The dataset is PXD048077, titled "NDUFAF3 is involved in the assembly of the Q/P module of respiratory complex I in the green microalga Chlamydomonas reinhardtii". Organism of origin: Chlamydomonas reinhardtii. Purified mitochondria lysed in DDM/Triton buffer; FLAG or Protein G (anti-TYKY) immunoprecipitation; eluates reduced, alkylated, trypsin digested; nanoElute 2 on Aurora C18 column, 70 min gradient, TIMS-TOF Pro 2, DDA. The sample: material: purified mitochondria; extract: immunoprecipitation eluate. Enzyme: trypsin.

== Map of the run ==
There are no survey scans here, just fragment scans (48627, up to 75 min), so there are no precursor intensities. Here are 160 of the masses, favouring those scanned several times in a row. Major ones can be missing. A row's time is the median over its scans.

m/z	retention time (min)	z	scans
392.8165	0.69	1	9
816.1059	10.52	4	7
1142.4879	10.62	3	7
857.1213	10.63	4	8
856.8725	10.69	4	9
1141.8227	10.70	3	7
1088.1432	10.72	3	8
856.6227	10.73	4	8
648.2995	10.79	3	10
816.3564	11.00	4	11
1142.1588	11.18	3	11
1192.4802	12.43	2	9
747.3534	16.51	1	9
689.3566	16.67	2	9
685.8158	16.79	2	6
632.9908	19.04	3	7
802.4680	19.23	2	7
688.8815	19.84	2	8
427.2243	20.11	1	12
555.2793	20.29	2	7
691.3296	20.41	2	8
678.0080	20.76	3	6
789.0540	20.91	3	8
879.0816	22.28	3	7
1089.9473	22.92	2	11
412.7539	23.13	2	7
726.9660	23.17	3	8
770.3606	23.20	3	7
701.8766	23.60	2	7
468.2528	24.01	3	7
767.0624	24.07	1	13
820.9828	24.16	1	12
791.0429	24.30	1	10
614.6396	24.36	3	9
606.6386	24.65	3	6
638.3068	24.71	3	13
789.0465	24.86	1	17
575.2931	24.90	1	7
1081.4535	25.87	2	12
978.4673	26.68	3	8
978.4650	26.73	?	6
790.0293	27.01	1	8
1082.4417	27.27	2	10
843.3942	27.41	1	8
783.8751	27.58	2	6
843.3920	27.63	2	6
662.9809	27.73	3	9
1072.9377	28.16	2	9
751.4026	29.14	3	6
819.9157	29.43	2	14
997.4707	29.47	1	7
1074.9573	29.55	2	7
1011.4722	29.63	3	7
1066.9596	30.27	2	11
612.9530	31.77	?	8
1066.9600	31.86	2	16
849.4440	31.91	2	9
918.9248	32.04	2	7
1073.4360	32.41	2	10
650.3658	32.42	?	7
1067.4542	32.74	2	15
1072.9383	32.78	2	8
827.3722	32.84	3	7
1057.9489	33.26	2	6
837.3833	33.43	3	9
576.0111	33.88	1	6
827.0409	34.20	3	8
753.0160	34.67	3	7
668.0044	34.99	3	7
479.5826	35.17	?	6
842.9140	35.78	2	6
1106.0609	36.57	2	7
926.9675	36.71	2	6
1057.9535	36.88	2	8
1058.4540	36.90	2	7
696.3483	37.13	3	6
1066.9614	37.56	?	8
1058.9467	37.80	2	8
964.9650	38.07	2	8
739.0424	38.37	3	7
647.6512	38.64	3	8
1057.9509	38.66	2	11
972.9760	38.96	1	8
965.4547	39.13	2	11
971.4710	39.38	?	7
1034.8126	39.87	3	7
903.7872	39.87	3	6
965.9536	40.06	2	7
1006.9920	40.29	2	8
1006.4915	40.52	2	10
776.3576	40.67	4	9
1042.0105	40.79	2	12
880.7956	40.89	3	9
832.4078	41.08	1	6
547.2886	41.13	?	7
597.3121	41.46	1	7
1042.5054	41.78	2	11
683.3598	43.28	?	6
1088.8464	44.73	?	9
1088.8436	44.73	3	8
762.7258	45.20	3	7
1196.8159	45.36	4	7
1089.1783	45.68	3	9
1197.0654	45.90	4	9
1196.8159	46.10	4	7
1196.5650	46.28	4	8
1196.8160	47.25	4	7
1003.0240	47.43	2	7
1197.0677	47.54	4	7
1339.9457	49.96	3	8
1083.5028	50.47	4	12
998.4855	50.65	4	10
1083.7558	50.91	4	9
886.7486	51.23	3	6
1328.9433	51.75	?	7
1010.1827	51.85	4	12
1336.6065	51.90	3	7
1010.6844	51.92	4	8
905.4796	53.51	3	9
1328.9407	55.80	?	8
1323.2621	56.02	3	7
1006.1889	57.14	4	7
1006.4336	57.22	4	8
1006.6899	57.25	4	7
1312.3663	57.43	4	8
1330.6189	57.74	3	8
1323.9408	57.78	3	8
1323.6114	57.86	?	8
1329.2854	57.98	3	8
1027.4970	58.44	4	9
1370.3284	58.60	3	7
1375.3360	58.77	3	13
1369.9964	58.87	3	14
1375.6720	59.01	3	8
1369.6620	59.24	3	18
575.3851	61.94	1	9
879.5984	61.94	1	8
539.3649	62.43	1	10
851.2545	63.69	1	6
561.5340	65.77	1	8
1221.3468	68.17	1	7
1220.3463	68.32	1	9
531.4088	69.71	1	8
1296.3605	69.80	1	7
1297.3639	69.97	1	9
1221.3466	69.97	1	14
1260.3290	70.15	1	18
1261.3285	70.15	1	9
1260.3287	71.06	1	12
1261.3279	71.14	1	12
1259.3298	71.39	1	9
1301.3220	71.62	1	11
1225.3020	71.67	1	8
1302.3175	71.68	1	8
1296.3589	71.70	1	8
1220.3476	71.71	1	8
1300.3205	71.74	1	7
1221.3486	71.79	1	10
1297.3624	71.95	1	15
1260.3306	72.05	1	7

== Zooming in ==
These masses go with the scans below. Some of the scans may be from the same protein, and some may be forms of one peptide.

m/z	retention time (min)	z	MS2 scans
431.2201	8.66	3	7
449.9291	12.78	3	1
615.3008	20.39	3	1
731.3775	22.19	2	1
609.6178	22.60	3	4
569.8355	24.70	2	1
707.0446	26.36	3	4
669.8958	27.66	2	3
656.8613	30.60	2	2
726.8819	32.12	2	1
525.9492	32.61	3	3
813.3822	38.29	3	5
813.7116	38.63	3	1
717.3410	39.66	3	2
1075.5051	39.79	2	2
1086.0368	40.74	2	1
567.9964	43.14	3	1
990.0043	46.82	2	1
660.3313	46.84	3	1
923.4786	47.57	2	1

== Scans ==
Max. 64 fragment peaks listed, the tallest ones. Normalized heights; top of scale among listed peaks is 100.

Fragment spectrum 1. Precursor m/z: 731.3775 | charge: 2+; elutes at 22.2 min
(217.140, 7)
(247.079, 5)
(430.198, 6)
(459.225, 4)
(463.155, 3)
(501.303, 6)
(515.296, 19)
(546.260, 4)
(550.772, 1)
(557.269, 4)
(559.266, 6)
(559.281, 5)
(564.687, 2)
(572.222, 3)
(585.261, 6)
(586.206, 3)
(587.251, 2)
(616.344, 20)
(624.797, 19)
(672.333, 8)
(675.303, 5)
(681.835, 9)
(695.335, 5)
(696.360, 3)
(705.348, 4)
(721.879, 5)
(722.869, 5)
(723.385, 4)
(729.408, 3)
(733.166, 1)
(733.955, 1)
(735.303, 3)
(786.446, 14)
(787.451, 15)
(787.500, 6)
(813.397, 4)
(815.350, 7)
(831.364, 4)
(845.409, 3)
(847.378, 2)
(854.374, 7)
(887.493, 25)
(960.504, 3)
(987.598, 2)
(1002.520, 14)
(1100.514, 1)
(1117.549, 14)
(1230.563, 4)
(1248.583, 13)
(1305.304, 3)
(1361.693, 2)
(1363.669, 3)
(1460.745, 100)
ID: VIMDDTGLTPKDR isolated at M+1
Est. probability: 99%
From: 2-oxoglutarate dehydrogenase, mitochondrial (CHLRE_12g537200v5, A0A2K3D581)
Fragment assignments: 1460.745 = precursor, 887.493 = y8, 616.344 = y5, 515.296 = y4, 624.797 = y11++, 787.451 = y7 isotope, 786.446 = y7, 1002.520 = y9, 1117.549 = y10, 1248.583 = y11, 672.333 = y12-H2O++, 721.879 = precursor-H2O++, 675.303 = b6, 559.281 = y10++, 459.225 = b4, 1230.563 = y11-H2O, 845.409 = b8, 1361.693 = y12, 1100.514 = y10-NH3, 550.772 = y10-NH3++

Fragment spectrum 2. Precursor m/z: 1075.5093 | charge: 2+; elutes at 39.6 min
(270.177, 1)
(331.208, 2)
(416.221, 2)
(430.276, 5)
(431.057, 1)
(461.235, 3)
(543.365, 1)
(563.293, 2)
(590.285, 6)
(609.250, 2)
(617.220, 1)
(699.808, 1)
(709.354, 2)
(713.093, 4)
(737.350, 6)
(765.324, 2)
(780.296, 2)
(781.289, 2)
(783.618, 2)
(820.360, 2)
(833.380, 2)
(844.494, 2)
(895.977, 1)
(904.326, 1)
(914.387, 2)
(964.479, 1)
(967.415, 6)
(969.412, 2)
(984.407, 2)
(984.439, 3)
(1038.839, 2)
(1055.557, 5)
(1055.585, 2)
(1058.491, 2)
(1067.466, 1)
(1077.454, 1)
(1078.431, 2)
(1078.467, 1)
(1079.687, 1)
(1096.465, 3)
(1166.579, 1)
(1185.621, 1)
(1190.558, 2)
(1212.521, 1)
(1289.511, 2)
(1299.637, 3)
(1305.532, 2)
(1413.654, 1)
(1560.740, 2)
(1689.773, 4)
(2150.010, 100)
ID: SPLYEFDDQPDDANIVGVR
Est. probability: 90%
From: 2-oxoglutarate dehydrogenase, mitochondrial (CHLRE_12g537200v5, A0A2K3D581)
Fragment assignments: 2150.010 = precursor, 967.415 = b8, 590.285 = b5, 737.350 = b6, 1055.557 = y10, 430.276 = y4, 1689.773 = y15, 461.235 = b4, 709.354 = a6, 331.208 = y3, 1078.431 = b9-NH3, 1560.740 = y14, 1289.511 = b11-H2O, 270.177 = a3, 1077.454 = b9-H2O, 543.365 = y5, 1166.579 = y11-NH3, 1413.654 = y13

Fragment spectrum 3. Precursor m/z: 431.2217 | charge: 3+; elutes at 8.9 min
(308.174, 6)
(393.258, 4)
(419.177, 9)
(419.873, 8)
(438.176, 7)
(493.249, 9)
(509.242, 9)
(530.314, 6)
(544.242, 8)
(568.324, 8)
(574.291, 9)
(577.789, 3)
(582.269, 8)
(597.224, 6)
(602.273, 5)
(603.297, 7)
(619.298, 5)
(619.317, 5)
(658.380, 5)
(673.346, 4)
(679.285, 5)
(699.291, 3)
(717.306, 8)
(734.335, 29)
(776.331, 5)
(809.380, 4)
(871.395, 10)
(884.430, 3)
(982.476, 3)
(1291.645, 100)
ID: HAVLHDQTN(deam)GAK
Est. probability: 95%
From: 2-oxoglutarate dehydrogenase, mitochondrial (CHLRE_12g537200v5, A0A2K3D581)
Fragment assignments: 1291.645 = precursor, 734.335 = y7, 871.395 = y8, 509.242 = b9++, 717.306 = y7-NH3, 308.174 = b3, 619.298 = y6, 602.273 = y6-NH3, 673.346 = b6, 577.789 = y11++, 884.430 = b8-H2O

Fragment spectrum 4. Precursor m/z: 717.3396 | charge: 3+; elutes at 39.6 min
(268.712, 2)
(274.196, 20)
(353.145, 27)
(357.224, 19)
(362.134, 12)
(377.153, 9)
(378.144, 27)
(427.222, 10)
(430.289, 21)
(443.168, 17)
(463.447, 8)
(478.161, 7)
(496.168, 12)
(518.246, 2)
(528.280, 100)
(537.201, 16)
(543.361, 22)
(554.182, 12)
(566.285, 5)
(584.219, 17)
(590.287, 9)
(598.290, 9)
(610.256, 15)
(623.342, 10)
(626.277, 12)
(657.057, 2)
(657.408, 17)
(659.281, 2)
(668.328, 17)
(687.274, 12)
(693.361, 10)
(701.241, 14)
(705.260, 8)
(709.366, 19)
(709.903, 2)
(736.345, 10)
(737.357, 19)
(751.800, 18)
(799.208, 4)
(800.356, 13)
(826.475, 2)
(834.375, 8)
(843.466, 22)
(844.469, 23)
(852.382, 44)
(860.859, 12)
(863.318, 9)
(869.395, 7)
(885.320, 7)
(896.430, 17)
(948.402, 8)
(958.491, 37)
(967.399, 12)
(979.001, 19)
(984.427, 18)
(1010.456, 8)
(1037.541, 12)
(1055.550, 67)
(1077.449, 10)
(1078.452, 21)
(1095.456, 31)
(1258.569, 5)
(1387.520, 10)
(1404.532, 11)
Same neutral mass as scan 2, in a different charge state and at about the same time. Shared peaks include scan 2's b5, b6, b8, y5 and y10.
ID: SPLYEFDDQPDDANIVGVR
Est. probability: 98%
From: 2-oxoglutarate dehydrogenase, mitochondrial (CHLRE_12g537200v5, A0A2K3D581)
Fragment assignments: 528.280 = y10++, 1055.550 = y10, 852.382 = b7, 958.491 = y9, 1095.456 = b9, 844.469 = y8 isotope, 543.361 = y5, 843.466 = y8, 1078.452 = b9-NH3, 737.357 = b6, 657.408 = y6, 967.399 = b8, 1037.541 = y10-H2O, 626.277 = internal PDDANI, 1404.532 = b12-H2O, 1077.449 = b9-H2O, 590.287 = b5, 834.375 = b7-H2O

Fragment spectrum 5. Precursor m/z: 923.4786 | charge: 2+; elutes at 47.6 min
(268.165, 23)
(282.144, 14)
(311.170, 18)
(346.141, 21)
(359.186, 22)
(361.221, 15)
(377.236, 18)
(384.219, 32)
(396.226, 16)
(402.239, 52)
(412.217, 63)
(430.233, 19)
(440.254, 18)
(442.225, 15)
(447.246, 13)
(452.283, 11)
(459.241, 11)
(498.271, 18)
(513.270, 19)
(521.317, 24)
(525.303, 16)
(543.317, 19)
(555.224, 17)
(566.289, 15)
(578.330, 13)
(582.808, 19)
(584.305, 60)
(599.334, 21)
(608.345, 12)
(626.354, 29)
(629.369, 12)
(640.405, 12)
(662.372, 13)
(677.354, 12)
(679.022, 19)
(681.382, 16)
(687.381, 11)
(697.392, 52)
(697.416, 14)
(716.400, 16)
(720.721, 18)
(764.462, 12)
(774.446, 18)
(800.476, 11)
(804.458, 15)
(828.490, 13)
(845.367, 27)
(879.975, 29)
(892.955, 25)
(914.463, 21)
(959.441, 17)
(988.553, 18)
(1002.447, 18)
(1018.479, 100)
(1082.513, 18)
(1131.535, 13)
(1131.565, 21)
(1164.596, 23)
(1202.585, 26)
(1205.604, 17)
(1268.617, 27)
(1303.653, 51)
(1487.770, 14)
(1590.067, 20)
ID: STGLAITALPEDFAFHR
Est. probability: 99%
From: 2-oxoglutarate dehydrogenase, mitochondrial (CHLRE_12g537200v5, A0A2K3D581)
Fragment assignments: 1018.479 = y8, 412.217 = b5-H2O, 402.239 = a5, 697.392 = b8-H2O, 1303.653 = y11, 879.975 = y16++, 626.354 = b7-H2O, 1202.585 = y10, 914.463 = precursor-H2O++, 1131.565 = y9, 430.233 = b5, 543.317 = b6, 525.303 = b6-H2O, 442.225 = y3-NH3, 566.289 = y9++, 1487.770 = y13, 828.490 = b9, 677.354 = y5, 459.241 = y3

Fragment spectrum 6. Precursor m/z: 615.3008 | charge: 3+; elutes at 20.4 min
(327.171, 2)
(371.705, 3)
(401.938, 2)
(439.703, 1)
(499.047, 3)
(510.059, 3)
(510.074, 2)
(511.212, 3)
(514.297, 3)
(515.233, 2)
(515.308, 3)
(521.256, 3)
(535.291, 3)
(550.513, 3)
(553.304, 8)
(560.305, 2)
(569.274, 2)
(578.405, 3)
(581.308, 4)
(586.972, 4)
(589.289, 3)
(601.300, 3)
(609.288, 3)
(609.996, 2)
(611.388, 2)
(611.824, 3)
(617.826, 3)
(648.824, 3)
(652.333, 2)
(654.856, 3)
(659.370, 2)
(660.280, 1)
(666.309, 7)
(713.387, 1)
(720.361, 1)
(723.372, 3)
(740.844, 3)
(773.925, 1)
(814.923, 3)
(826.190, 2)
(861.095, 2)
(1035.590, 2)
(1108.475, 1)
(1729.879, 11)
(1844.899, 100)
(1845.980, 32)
ID: not identified

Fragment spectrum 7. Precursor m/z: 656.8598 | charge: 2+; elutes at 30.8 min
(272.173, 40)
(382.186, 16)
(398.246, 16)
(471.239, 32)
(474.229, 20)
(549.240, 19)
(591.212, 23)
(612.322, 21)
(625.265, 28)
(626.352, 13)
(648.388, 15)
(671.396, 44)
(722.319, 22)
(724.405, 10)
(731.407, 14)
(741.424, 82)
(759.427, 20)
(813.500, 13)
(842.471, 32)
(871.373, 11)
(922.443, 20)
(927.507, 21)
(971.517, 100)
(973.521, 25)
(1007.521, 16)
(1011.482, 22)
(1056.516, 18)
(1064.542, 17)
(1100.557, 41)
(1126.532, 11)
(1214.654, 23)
ID: VLEETPNLEIR
Est. probability: 90%
From: tRNA uridine 5-carboxymethylaminomethyl modification enzyme C-terminal subdomain domain-containing protein (CHLRE_10g428678v5, A0A2K3D9P2)
Fragment assignments: 971.517 = y8, 741.424 = y6, 1100.557 = y9, 842.471 = y7, 471.239 = b4

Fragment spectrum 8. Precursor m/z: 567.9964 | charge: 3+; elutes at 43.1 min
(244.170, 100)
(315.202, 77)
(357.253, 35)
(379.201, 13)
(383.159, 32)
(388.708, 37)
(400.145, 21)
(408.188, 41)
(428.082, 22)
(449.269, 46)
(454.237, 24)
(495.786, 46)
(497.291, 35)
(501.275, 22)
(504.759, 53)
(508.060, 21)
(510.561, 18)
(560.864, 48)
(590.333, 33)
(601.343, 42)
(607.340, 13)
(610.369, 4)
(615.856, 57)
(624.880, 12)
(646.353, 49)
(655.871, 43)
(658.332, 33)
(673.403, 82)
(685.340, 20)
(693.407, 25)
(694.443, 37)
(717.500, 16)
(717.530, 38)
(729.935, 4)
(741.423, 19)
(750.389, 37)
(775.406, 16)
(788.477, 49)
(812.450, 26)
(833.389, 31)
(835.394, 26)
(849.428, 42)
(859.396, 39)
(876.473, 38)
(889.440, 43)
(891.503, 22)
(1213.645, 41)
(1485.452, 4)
ID: DIQPQAPVHFLVIPK
Est. probability: 65%
Close rivals: something unlisted, probability 35%
From: Uncharacterized protein (CHLRE_06g273000v5, A8HVN9), if the peptide is right
Fragment assignments: 244.170 = y2, 673.403 = y12++, 560.864 = y10++, 750.389 = b7, 357.253 = y3, 454.237 = b4, 624.880 = y11++

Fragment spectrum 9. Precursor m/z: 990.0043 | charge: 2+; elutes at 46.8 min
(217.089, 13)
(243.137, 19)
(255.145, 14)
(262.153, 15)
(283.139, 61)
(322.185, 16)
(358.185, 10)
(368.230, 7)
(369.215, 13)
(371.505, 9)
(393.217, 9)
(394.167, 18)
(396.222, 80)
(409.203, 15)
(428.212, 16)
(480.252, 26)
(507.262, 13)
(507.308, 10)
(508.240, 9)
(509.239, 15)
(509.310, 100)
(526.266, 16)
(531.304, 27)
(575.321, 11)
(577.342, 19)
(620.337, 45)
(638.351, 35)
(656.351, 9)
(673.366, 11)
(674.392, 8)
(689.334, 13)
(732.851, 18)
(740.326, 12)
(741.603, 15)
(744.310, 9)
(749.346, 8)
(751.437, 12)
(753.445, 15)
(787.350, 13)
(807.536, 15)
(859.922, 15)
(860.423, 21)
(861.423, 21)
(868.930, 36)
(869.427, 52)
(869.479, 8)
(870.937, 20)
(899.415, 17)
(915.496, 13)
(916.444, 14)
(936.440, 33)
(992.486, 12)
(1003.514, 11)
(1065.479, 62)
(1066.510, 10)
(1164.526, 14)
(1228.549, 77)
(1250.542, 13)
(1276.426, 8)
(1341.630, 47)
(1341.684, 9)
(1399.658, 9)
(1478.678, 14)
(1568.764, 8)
ID: EIPANIIYEDDEALAFR
Est. probability: 90%
From: Uncharacterized protein (CHLRE_06g273000v5, A8HVN9)
Fragment assignments: 509.310 = internal PANII, 396.222 = internal IPAN, 1228.549 = y10, 1065.479 = y9, 283.139 = internal PAN, 869.427 = y15++ isotope, 1341.630 = y11, 620.337 = b6-H2O, 868.930 = y15++, 638.351 = b6, 936.440 = y8, 860.423 = y15-NH3++, 577.342 = y5, 243.137 = b2, 322.185 = y2, 859.922 = y15-H2O++, 507.262 = b5-H2O, 751.437 = b7, 393.217 = y3, 508.240 = b5-NH3, 1568.764 = y13

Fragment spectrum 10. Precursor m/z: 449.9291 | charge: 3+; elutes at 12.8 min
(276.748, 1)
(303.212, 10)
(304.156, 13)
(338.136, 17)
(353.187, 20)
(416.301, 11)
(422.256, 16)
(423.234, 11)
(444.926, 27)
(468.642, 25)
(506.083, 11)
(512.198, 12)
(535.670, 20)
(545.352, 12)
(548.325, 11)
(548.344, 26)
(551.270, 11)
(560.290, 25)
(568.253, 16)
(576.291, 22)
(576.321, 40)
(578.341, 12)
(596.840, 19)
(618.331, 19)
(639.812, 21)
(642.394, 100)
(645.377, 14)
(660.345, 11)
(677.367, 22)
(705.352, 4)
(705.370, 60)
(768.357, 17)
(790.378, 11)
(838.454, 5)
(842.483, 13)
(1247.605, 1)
ID: GPRPPAEPEIKR isolated at M+1
Est. probability: 99%
From: 2-oxoglutarate dehydrogenase, mitochondrial (CHLRE_12g537200v5, A0A2K3D581)
Fragment assignments: 642.394 = y5, 705.370 = b7, 576.321 = b6, 353.187 = b7++, 596.840 = y10++, 645.377 = y11++, 842.483 = y7, 416.301 = y3, 303.212 = y2

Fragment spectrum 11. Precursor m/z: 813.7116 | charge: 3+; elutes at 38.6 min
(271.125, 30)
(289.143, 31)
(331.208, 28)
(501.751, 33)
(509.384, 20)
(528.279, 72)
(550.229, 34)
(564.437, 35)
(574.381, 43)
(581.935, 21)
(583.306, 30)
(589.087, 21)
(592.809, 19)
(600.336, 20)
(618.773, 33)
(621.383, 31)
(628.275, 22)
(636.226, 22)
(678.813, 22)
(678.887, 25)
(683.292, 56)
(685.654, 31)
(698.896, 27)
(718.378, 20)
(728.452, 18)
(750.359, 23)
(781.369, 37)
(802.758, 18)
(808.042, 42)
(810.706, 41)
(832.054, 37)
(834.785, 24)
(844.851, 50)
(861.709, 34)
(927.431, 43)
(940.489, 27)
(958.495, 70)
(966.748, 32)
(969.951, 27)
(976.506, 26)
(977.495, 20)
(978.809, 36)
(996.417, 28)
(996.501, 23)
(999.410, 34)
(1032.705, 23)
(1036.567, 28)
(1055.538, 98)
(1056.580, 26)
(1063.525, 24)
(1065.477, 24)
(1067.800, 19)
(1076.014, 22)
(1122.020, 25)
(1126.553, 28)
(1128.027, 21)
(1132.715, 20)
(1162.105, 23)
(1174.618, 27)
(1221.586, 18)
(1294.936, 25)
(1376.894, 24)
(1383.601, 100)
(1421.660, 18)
ID: C(cam)KSPLYEFDDQPDDANIVGVR isolated at M+1
Est. probability: 25%
Close rivals: C(cam)KSPLYEFDDQ(deam)PDDANIVGVR, probability 10%; something unlisted, probability 65%
From: 2-oxoglutarate dehydrogenase, mitochondrial (CHLRE_12g537200v5, A0A2K3D581), if the peptide is right
Fragment assignments under the best match: 1383.601 = b11, 1055.538 = y10, 528.279 = y10++, 958.495 = y9, 683.292 = b11-H2O++, 271.125 = b2-H2O, 583.306 = y11-H2O++, 331.208 = y3, 996.417 = b17-NH3++, 940.489 = y9-H2O, 628.275 = b10++, 728.452 = y7

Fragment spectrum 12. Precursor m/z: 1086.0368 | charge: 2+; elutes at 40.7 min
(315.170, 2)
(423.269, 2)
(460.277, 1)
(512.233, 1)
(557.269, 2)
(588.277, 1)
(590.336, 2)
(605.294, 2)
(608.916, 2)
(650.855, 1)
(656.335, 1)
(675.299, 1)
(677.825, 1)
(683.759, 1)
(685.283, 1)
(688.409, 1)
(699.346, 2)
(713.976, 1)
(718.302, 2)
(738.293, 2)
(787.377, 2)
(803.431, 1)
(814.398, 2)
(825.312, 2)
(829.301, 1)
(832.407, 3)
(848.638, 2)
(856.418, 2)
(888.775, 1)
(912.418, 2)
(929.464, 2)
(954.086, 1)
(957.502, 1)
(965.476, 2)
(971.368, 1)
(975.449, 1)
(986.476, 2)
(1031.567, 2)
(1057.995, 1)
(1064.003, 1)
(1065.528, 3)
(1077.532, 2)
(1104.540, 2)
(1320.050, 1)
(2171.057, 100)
ID: SLNC(cam)PIFHVNADDVESVVR
Est. probability: 60%
Close rivals: something unlisted, probability 40%
From: 2-oxoglutarate dehydrogenase, mitochondrial (CHLRE_12g537200v5, A0A2K3D581), if the peptide is right
Fragment assignments: 2171.057 = precursor, 832.407 = b7, 814.398 = b7-H2O, 1077.532 = precursor-NH3++, 315.170 = b3, 688.409 = y6, 803.431 = y7

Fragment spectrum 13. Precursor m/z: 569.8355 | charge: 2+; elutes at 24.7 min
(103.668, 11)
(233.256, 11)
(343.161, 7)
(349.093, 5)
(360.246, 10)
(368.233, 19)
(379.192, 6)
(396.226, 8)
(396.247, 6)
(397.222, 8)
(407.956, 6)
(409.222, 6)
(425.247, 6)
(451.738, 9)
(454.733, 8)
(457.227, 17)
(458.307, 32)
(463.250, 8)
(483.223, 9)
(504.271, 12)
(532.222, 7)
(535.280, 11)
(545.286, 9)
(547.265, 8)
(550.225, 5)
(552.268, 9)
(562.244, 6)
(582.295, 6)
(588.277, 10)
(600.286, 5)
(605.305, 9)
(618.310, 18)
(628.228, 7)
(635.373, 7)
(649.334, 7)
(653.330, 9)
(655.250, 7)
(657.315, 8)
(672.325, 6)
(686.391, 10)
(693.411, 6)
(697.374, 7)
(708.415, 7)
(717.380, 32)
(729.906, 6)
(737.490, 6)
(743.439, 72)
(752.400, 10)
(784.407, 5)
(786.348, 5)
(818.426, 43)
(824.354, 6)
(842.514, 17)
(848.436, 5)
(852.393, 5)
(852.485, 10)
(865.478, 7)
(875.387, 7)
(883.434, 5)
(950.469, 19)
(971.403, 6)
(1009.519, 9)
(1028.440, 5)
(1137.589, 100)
ID: (pyro)-QGKVGEVAIVR
Est. probability: 99%
From: 2-oxoglutarate dehydrogenase, mitochondrial (CHLRE_12g537200v5, A0A2K3D581)
Fragment assignments: 743.439 = y7, 458.307 = y4, 368.233 = a4, 842.514 = y8, 752.400 = b8, 396.226 = b4, 865.478 = b9, 582.295 = b6, 379.192 = b4-NH3, 848.436 = b9-NH3

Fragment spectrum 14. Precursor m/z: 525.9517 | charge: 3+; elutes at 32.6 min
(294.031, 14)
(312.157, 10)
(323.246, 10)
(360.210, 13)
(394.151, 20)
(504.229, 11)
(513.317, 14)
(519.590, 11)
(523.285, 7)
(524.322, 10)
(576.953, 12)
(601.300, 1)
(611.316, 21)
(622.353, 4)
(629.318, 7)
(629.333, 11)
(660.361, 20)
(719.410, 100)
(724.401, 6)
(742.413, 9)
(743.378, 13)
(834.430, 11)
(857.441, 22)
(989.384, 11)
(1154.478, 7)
ID: ERIETIDPVQFTK
Est. probability: 90%
From: 2-oxoglutarate dehydrogenase, mitochondrial (CHLRE_12g537200v5, A0A2K3D581)
Fragment assignments: 719.410 = y6, 857.441 = b7, 611.316 = b5-H2O, 360.210 = y6++, 834.430 = y7, 312.157 = internal DPV, 742.413 = b6, 629.318 = b5, 523.285 = y4, 724.401 = b6-H2O, 622.353 = y5

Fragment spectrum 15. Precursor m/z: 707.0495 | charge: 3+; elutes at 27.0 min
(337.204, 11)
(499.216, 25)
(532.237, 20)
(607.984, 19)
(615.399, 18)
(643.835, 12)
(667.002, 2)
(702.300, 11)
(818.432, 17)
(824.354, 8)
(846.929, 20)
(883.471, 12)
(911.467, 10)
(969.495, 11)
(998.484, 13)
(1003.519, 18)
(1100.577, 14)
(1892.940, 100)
ID: LIAEGTFTKEEVQQVRDR
Est. probability: 90%
From: 2-oxoglutarate dehydrogenase, mitochondrial (CHLRE_12g537200v5, A0A2K3D581)
Fragment assignments: 1892.940 = y16, 846.929 = y14++, 1003.519 = y17++, 818.432 = y13++, 643.835 = y10++, 883.471 = y7-NH3, 911.467 = y15++

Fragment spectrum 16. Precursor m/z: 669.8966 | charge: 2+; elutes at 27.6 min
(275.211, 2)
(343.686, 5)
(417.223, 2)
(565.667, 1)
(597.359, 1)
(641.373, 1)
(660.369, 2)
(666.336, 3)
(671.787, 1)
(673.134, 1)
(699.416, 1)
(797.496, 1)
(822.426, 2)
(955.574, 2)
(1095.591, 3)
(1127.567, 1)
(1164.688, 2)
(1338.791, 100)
ID: IRNTGVPAELLR
Est. probability: 90%
From: 2-oxoglutarate dehydrogenase, mitochondrial (CHLRE_12g537200v5, A0A2K3D581)
Fragment assignments: 1338.791 = precursor, 1164.688 = b11, 955.574 = y9, 641.373 = b6, 797.496 = y7

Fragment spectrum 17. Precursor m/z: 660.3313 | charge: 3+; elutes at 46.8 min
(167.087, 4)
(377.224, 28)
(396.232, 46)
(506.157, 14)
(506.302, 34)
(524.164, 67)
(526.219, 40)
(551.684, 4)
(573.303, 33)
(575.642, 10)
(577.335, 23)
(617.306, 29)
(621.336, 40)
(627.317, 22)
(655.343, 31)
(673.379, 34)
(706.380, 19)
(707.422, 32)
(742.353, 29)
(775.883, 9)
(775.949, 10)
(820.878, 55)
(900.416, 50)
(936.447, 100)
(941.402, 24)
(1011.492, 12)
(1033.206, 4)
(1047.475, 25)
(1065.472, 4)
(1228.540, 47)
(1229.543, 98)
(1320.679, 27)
Same neutral mass as scan 9, in a different charge state and at about the same time. Recurring here: scan 9's y5, y8, y9 and y10.
ID: EIPANIIYEDDEALAFR
Est. probability: 90%
From: Uncharacterized protein (CHLRE_06g273000v5, A8HVN9)
Fragment assignments: 936.447 = y8, 1228.540 = y10, 506.302 = y4, 617.306 = y16+++, 1047.475 = y9-H2O, 577.335 = y5, 706.380 = y6, 775.883 = y13-H2O++, 1065.472 = y9

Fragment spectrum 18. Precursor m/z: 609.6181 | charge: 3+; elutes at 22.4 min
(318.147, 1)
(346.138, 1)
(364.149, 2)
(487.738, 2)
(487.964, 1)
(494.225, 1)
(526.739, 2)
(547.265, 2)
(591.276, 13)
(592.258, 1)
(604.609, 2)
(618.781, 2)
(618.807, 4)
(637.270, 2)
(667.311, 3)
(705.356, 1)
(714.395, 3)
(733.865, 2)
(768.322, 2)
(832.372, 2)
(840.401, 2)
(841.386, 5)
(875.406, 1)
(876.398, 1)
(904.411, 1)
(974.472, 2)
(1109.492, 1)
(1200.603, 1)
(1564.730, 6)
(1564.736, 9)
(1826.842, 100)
ID: FDTC(cam)LREEGKPMMGR
Est. probability: 90%
From: 2-oxoglutarate dehydrogenase, mitochondrial (CHLRE_12g537200v5, A0A2K3D581)
Fragment assignments: 1826.842 = precursor, 591.276 = y5, 1564.736 = y13, 667.311 = b11++, 618.781 = b10++, 840.401 = y14++, 637.270 = b5, 364.149 = b3, 346.138 = b3-H2O, 494.225 = y4, 904.411 = b7-H2O

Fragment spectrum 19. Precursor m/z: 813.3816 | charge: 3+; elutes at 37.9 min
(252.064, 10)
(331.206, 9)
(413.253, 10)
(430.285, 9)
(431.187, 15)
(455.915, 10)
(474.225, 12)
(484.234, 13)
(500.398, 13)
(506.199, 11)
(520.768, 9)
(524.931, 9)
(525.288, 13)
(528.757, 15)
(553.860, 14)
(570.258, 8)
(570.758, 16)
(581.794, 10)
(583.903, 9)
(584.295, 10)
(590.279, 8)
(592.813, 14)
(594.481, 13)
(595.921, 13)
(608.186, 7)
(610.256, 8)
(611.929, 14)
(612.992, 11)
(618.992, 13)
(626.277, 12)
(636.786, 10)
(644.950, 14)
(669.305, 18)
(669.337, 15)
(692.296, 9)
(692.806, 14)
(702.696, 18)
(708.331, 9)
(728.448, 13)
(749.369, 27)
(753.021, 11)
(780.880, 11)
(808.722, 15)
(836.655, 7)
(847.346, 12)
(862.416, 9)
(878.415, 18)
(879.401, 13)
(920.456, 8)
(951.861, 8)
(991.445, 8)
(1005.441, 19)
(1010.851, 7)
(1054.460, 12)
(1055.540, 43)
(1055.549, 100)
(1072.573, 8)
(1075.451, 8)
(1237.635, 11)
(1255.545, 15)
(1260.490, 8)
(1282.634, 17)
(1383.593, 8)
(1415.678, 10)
Compared with scan 2, the neutral mass is about 288.12 Da heavier. Recurring here: that scan's y3, y4 and y10. Moved by the same mass: scan 2's b4 to 749.369 (b6 here), b5 to 878.415 (b7 here), b8 to 1255.545 (b10 here).
ID: C(cam)KSPLYEFDDQPDDANIVGVR
Est. probability: 90%
From: 2-oxoglutarate dehydrogenase, mitochondrial (CHLRE_12g537200v5, A0A2K3D581)
Fragment assignments: 1055.549 = y10, 749.369 = b6, 878.415 = b7, 570.758 = b9++, 431.187 = b7-NH3++, 1255.545 = b10, 728.448 = y7, 847.346 = b14-NH3++, 1054.460 = b18++, 626.277 = internal PDDANI, 780.880 = y14++, 413.253 = y4-NH3, 430.285 = y4, 331.206 = y3, 692.296 = b11++, 1383.593 = b11

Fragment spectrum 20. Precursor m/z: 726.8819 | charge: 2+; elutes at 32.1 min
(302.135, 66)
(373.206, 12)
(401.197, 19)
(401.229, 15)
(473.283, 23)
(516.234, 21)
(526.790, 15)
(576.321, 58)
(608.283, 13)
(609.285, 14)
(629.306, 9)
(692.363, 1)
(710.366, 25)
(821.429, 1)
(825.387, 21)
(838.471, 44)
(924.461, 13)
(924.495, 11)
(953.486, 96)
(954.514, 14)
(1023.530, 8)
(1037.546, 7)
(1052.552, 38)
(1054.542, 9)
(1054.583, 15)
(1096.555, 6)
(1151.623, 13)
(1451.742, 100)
ID: SDVVVDLVC(cam)YRK
Est. probability: 90%
From: 2-oxoglutarate dehydrogenase, mitochondrial (CHLRE_12g537200v5, A0A2K3D581)
Fragment assignments: 953.486 = y7, 302.135 = b3, 576.321 = y9++, 838.471 = y6, 1052.552 = y8, 710.366 = b7-H2O, 401.197 = b4, 526.790 = y8++, 609.285 = y4-NH3, 1151.623 = y9, 373.206 = a4, 821.429 = y6-NH3

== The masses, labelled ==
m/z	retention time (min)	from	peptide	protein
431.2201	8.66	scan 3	HAVLHDQTN(deam)GAK	2-oxoglutarate dehydrogenase, mitochondrial (A0A2K3D581)
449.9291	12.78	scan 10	GPRPPAEPEIKR isolated at M+1	2-oxoglutarate dehydrogenase, mitochondrial (A0A2K3D581)
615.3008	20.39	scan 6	unlabelled	-
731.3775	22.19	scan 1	VIMDDTGLTPKDR isolated at M+1	2-oxoglutarate dehydrogenase, mitochondrial (A0A2K3D581)
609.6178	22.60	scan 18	FDTC(cam)LREEGKPMMGR	2-oxoglutarate dehydrogenase, mitochondrial (A0A2K3D581)
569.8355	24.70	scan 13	(pyro)-QGKVGEVAIVR	2-oxoglutarate dehydrogenase, mitochondrial (A0A2K3D581)
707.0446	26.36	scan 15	LIAEGTFTKEEVQQVRDR	2-oxoglutarate dehydrogenase, mitochondrial (A0A2K3D581)
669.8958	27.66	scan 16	IRNTGVPAELLR	2-oxoglutarate dehydrogenase, mitochondrial (A0A2K3D581)
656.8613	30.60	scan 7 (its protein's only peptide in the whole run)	VLEETPNLEIR	tRNA uridine 5-carboxymethylaminomethyl modification enzyme C-terminal subdomain domain-containing protein (A0A2K3D9P2) (rests on one peptide)
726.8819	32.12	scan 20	SDVVVDLVC(cam)YRK	2-oxoglutarate dehydrogenase, mitochondrial (A0A2K3D581)
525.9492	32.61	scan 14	ERIETIDPVQFTK	2-oxoglutarate dehydrogenase, mitochondrial (A0A2K3D581)
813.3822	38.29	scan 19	C(cam)KSPLYEFDDQPDDANIVGVR	2-oxoglutarate dehydrogenase, mitochondrial (A0A2K3D581)
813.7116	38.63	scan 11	C(cam)KSPLYEFDDQPDDANIVGVR isolated at M+1 (only a guess)	2-oxoglutarate dehydrogenase, mitochondrial (A0A2K3D581), if the peptide is right
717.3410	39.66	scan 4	SPLYEFDDQPDDANIVGVR	2-oxoglutarate dehydrogenase, mitochondrial (A0A2K3D581)
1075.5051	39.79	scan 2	SPLYEFDDQPDDANIVGVR	2-oxoglutarate dehydrogenase, mitochondrial (A0A2K3D581)
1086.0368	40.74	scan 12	SLNC(cam)PIFHVNADDVESVVR (uncertain)	2-oxoglutarate dehydrogenase, mitochondrial (A0A2K3D581), if the peptide is right
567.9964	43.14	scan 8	DIQPQAPVHFLVIPK (uncertain)	Uncharacterized protein (A8HVN9), if the peptide is right
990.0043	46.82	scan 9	EIPANIIYEDDEALAFR	Uncharacterized protein (A8HVN9)
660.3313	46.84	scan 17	EIPANIIYEDDEALAFR	Uncharacterized protein (A8HVN9)
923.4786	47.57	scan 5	STGLAITALPEDFAFHR	2-oxoglutarate dehydrogenase, mitochondrial (A0A2K3D581)

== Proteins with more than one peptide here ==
- Scans 1, 2, 3, 4, 5, 10, 13, 14, 15, 16, 18, 19 and 20: 12 peptides of 2-oxoglutarate dehydrogenase, mitochondrial (CHLRE_12g537200v5, A0A2K3D581). These scans cover residues 230-242, 496-507, 541-558, 597-625, 680-691, 867-887, 891-915, 934-944 and 988-1002 of its 1042 residues. Scans 11 and 12 may belong here too.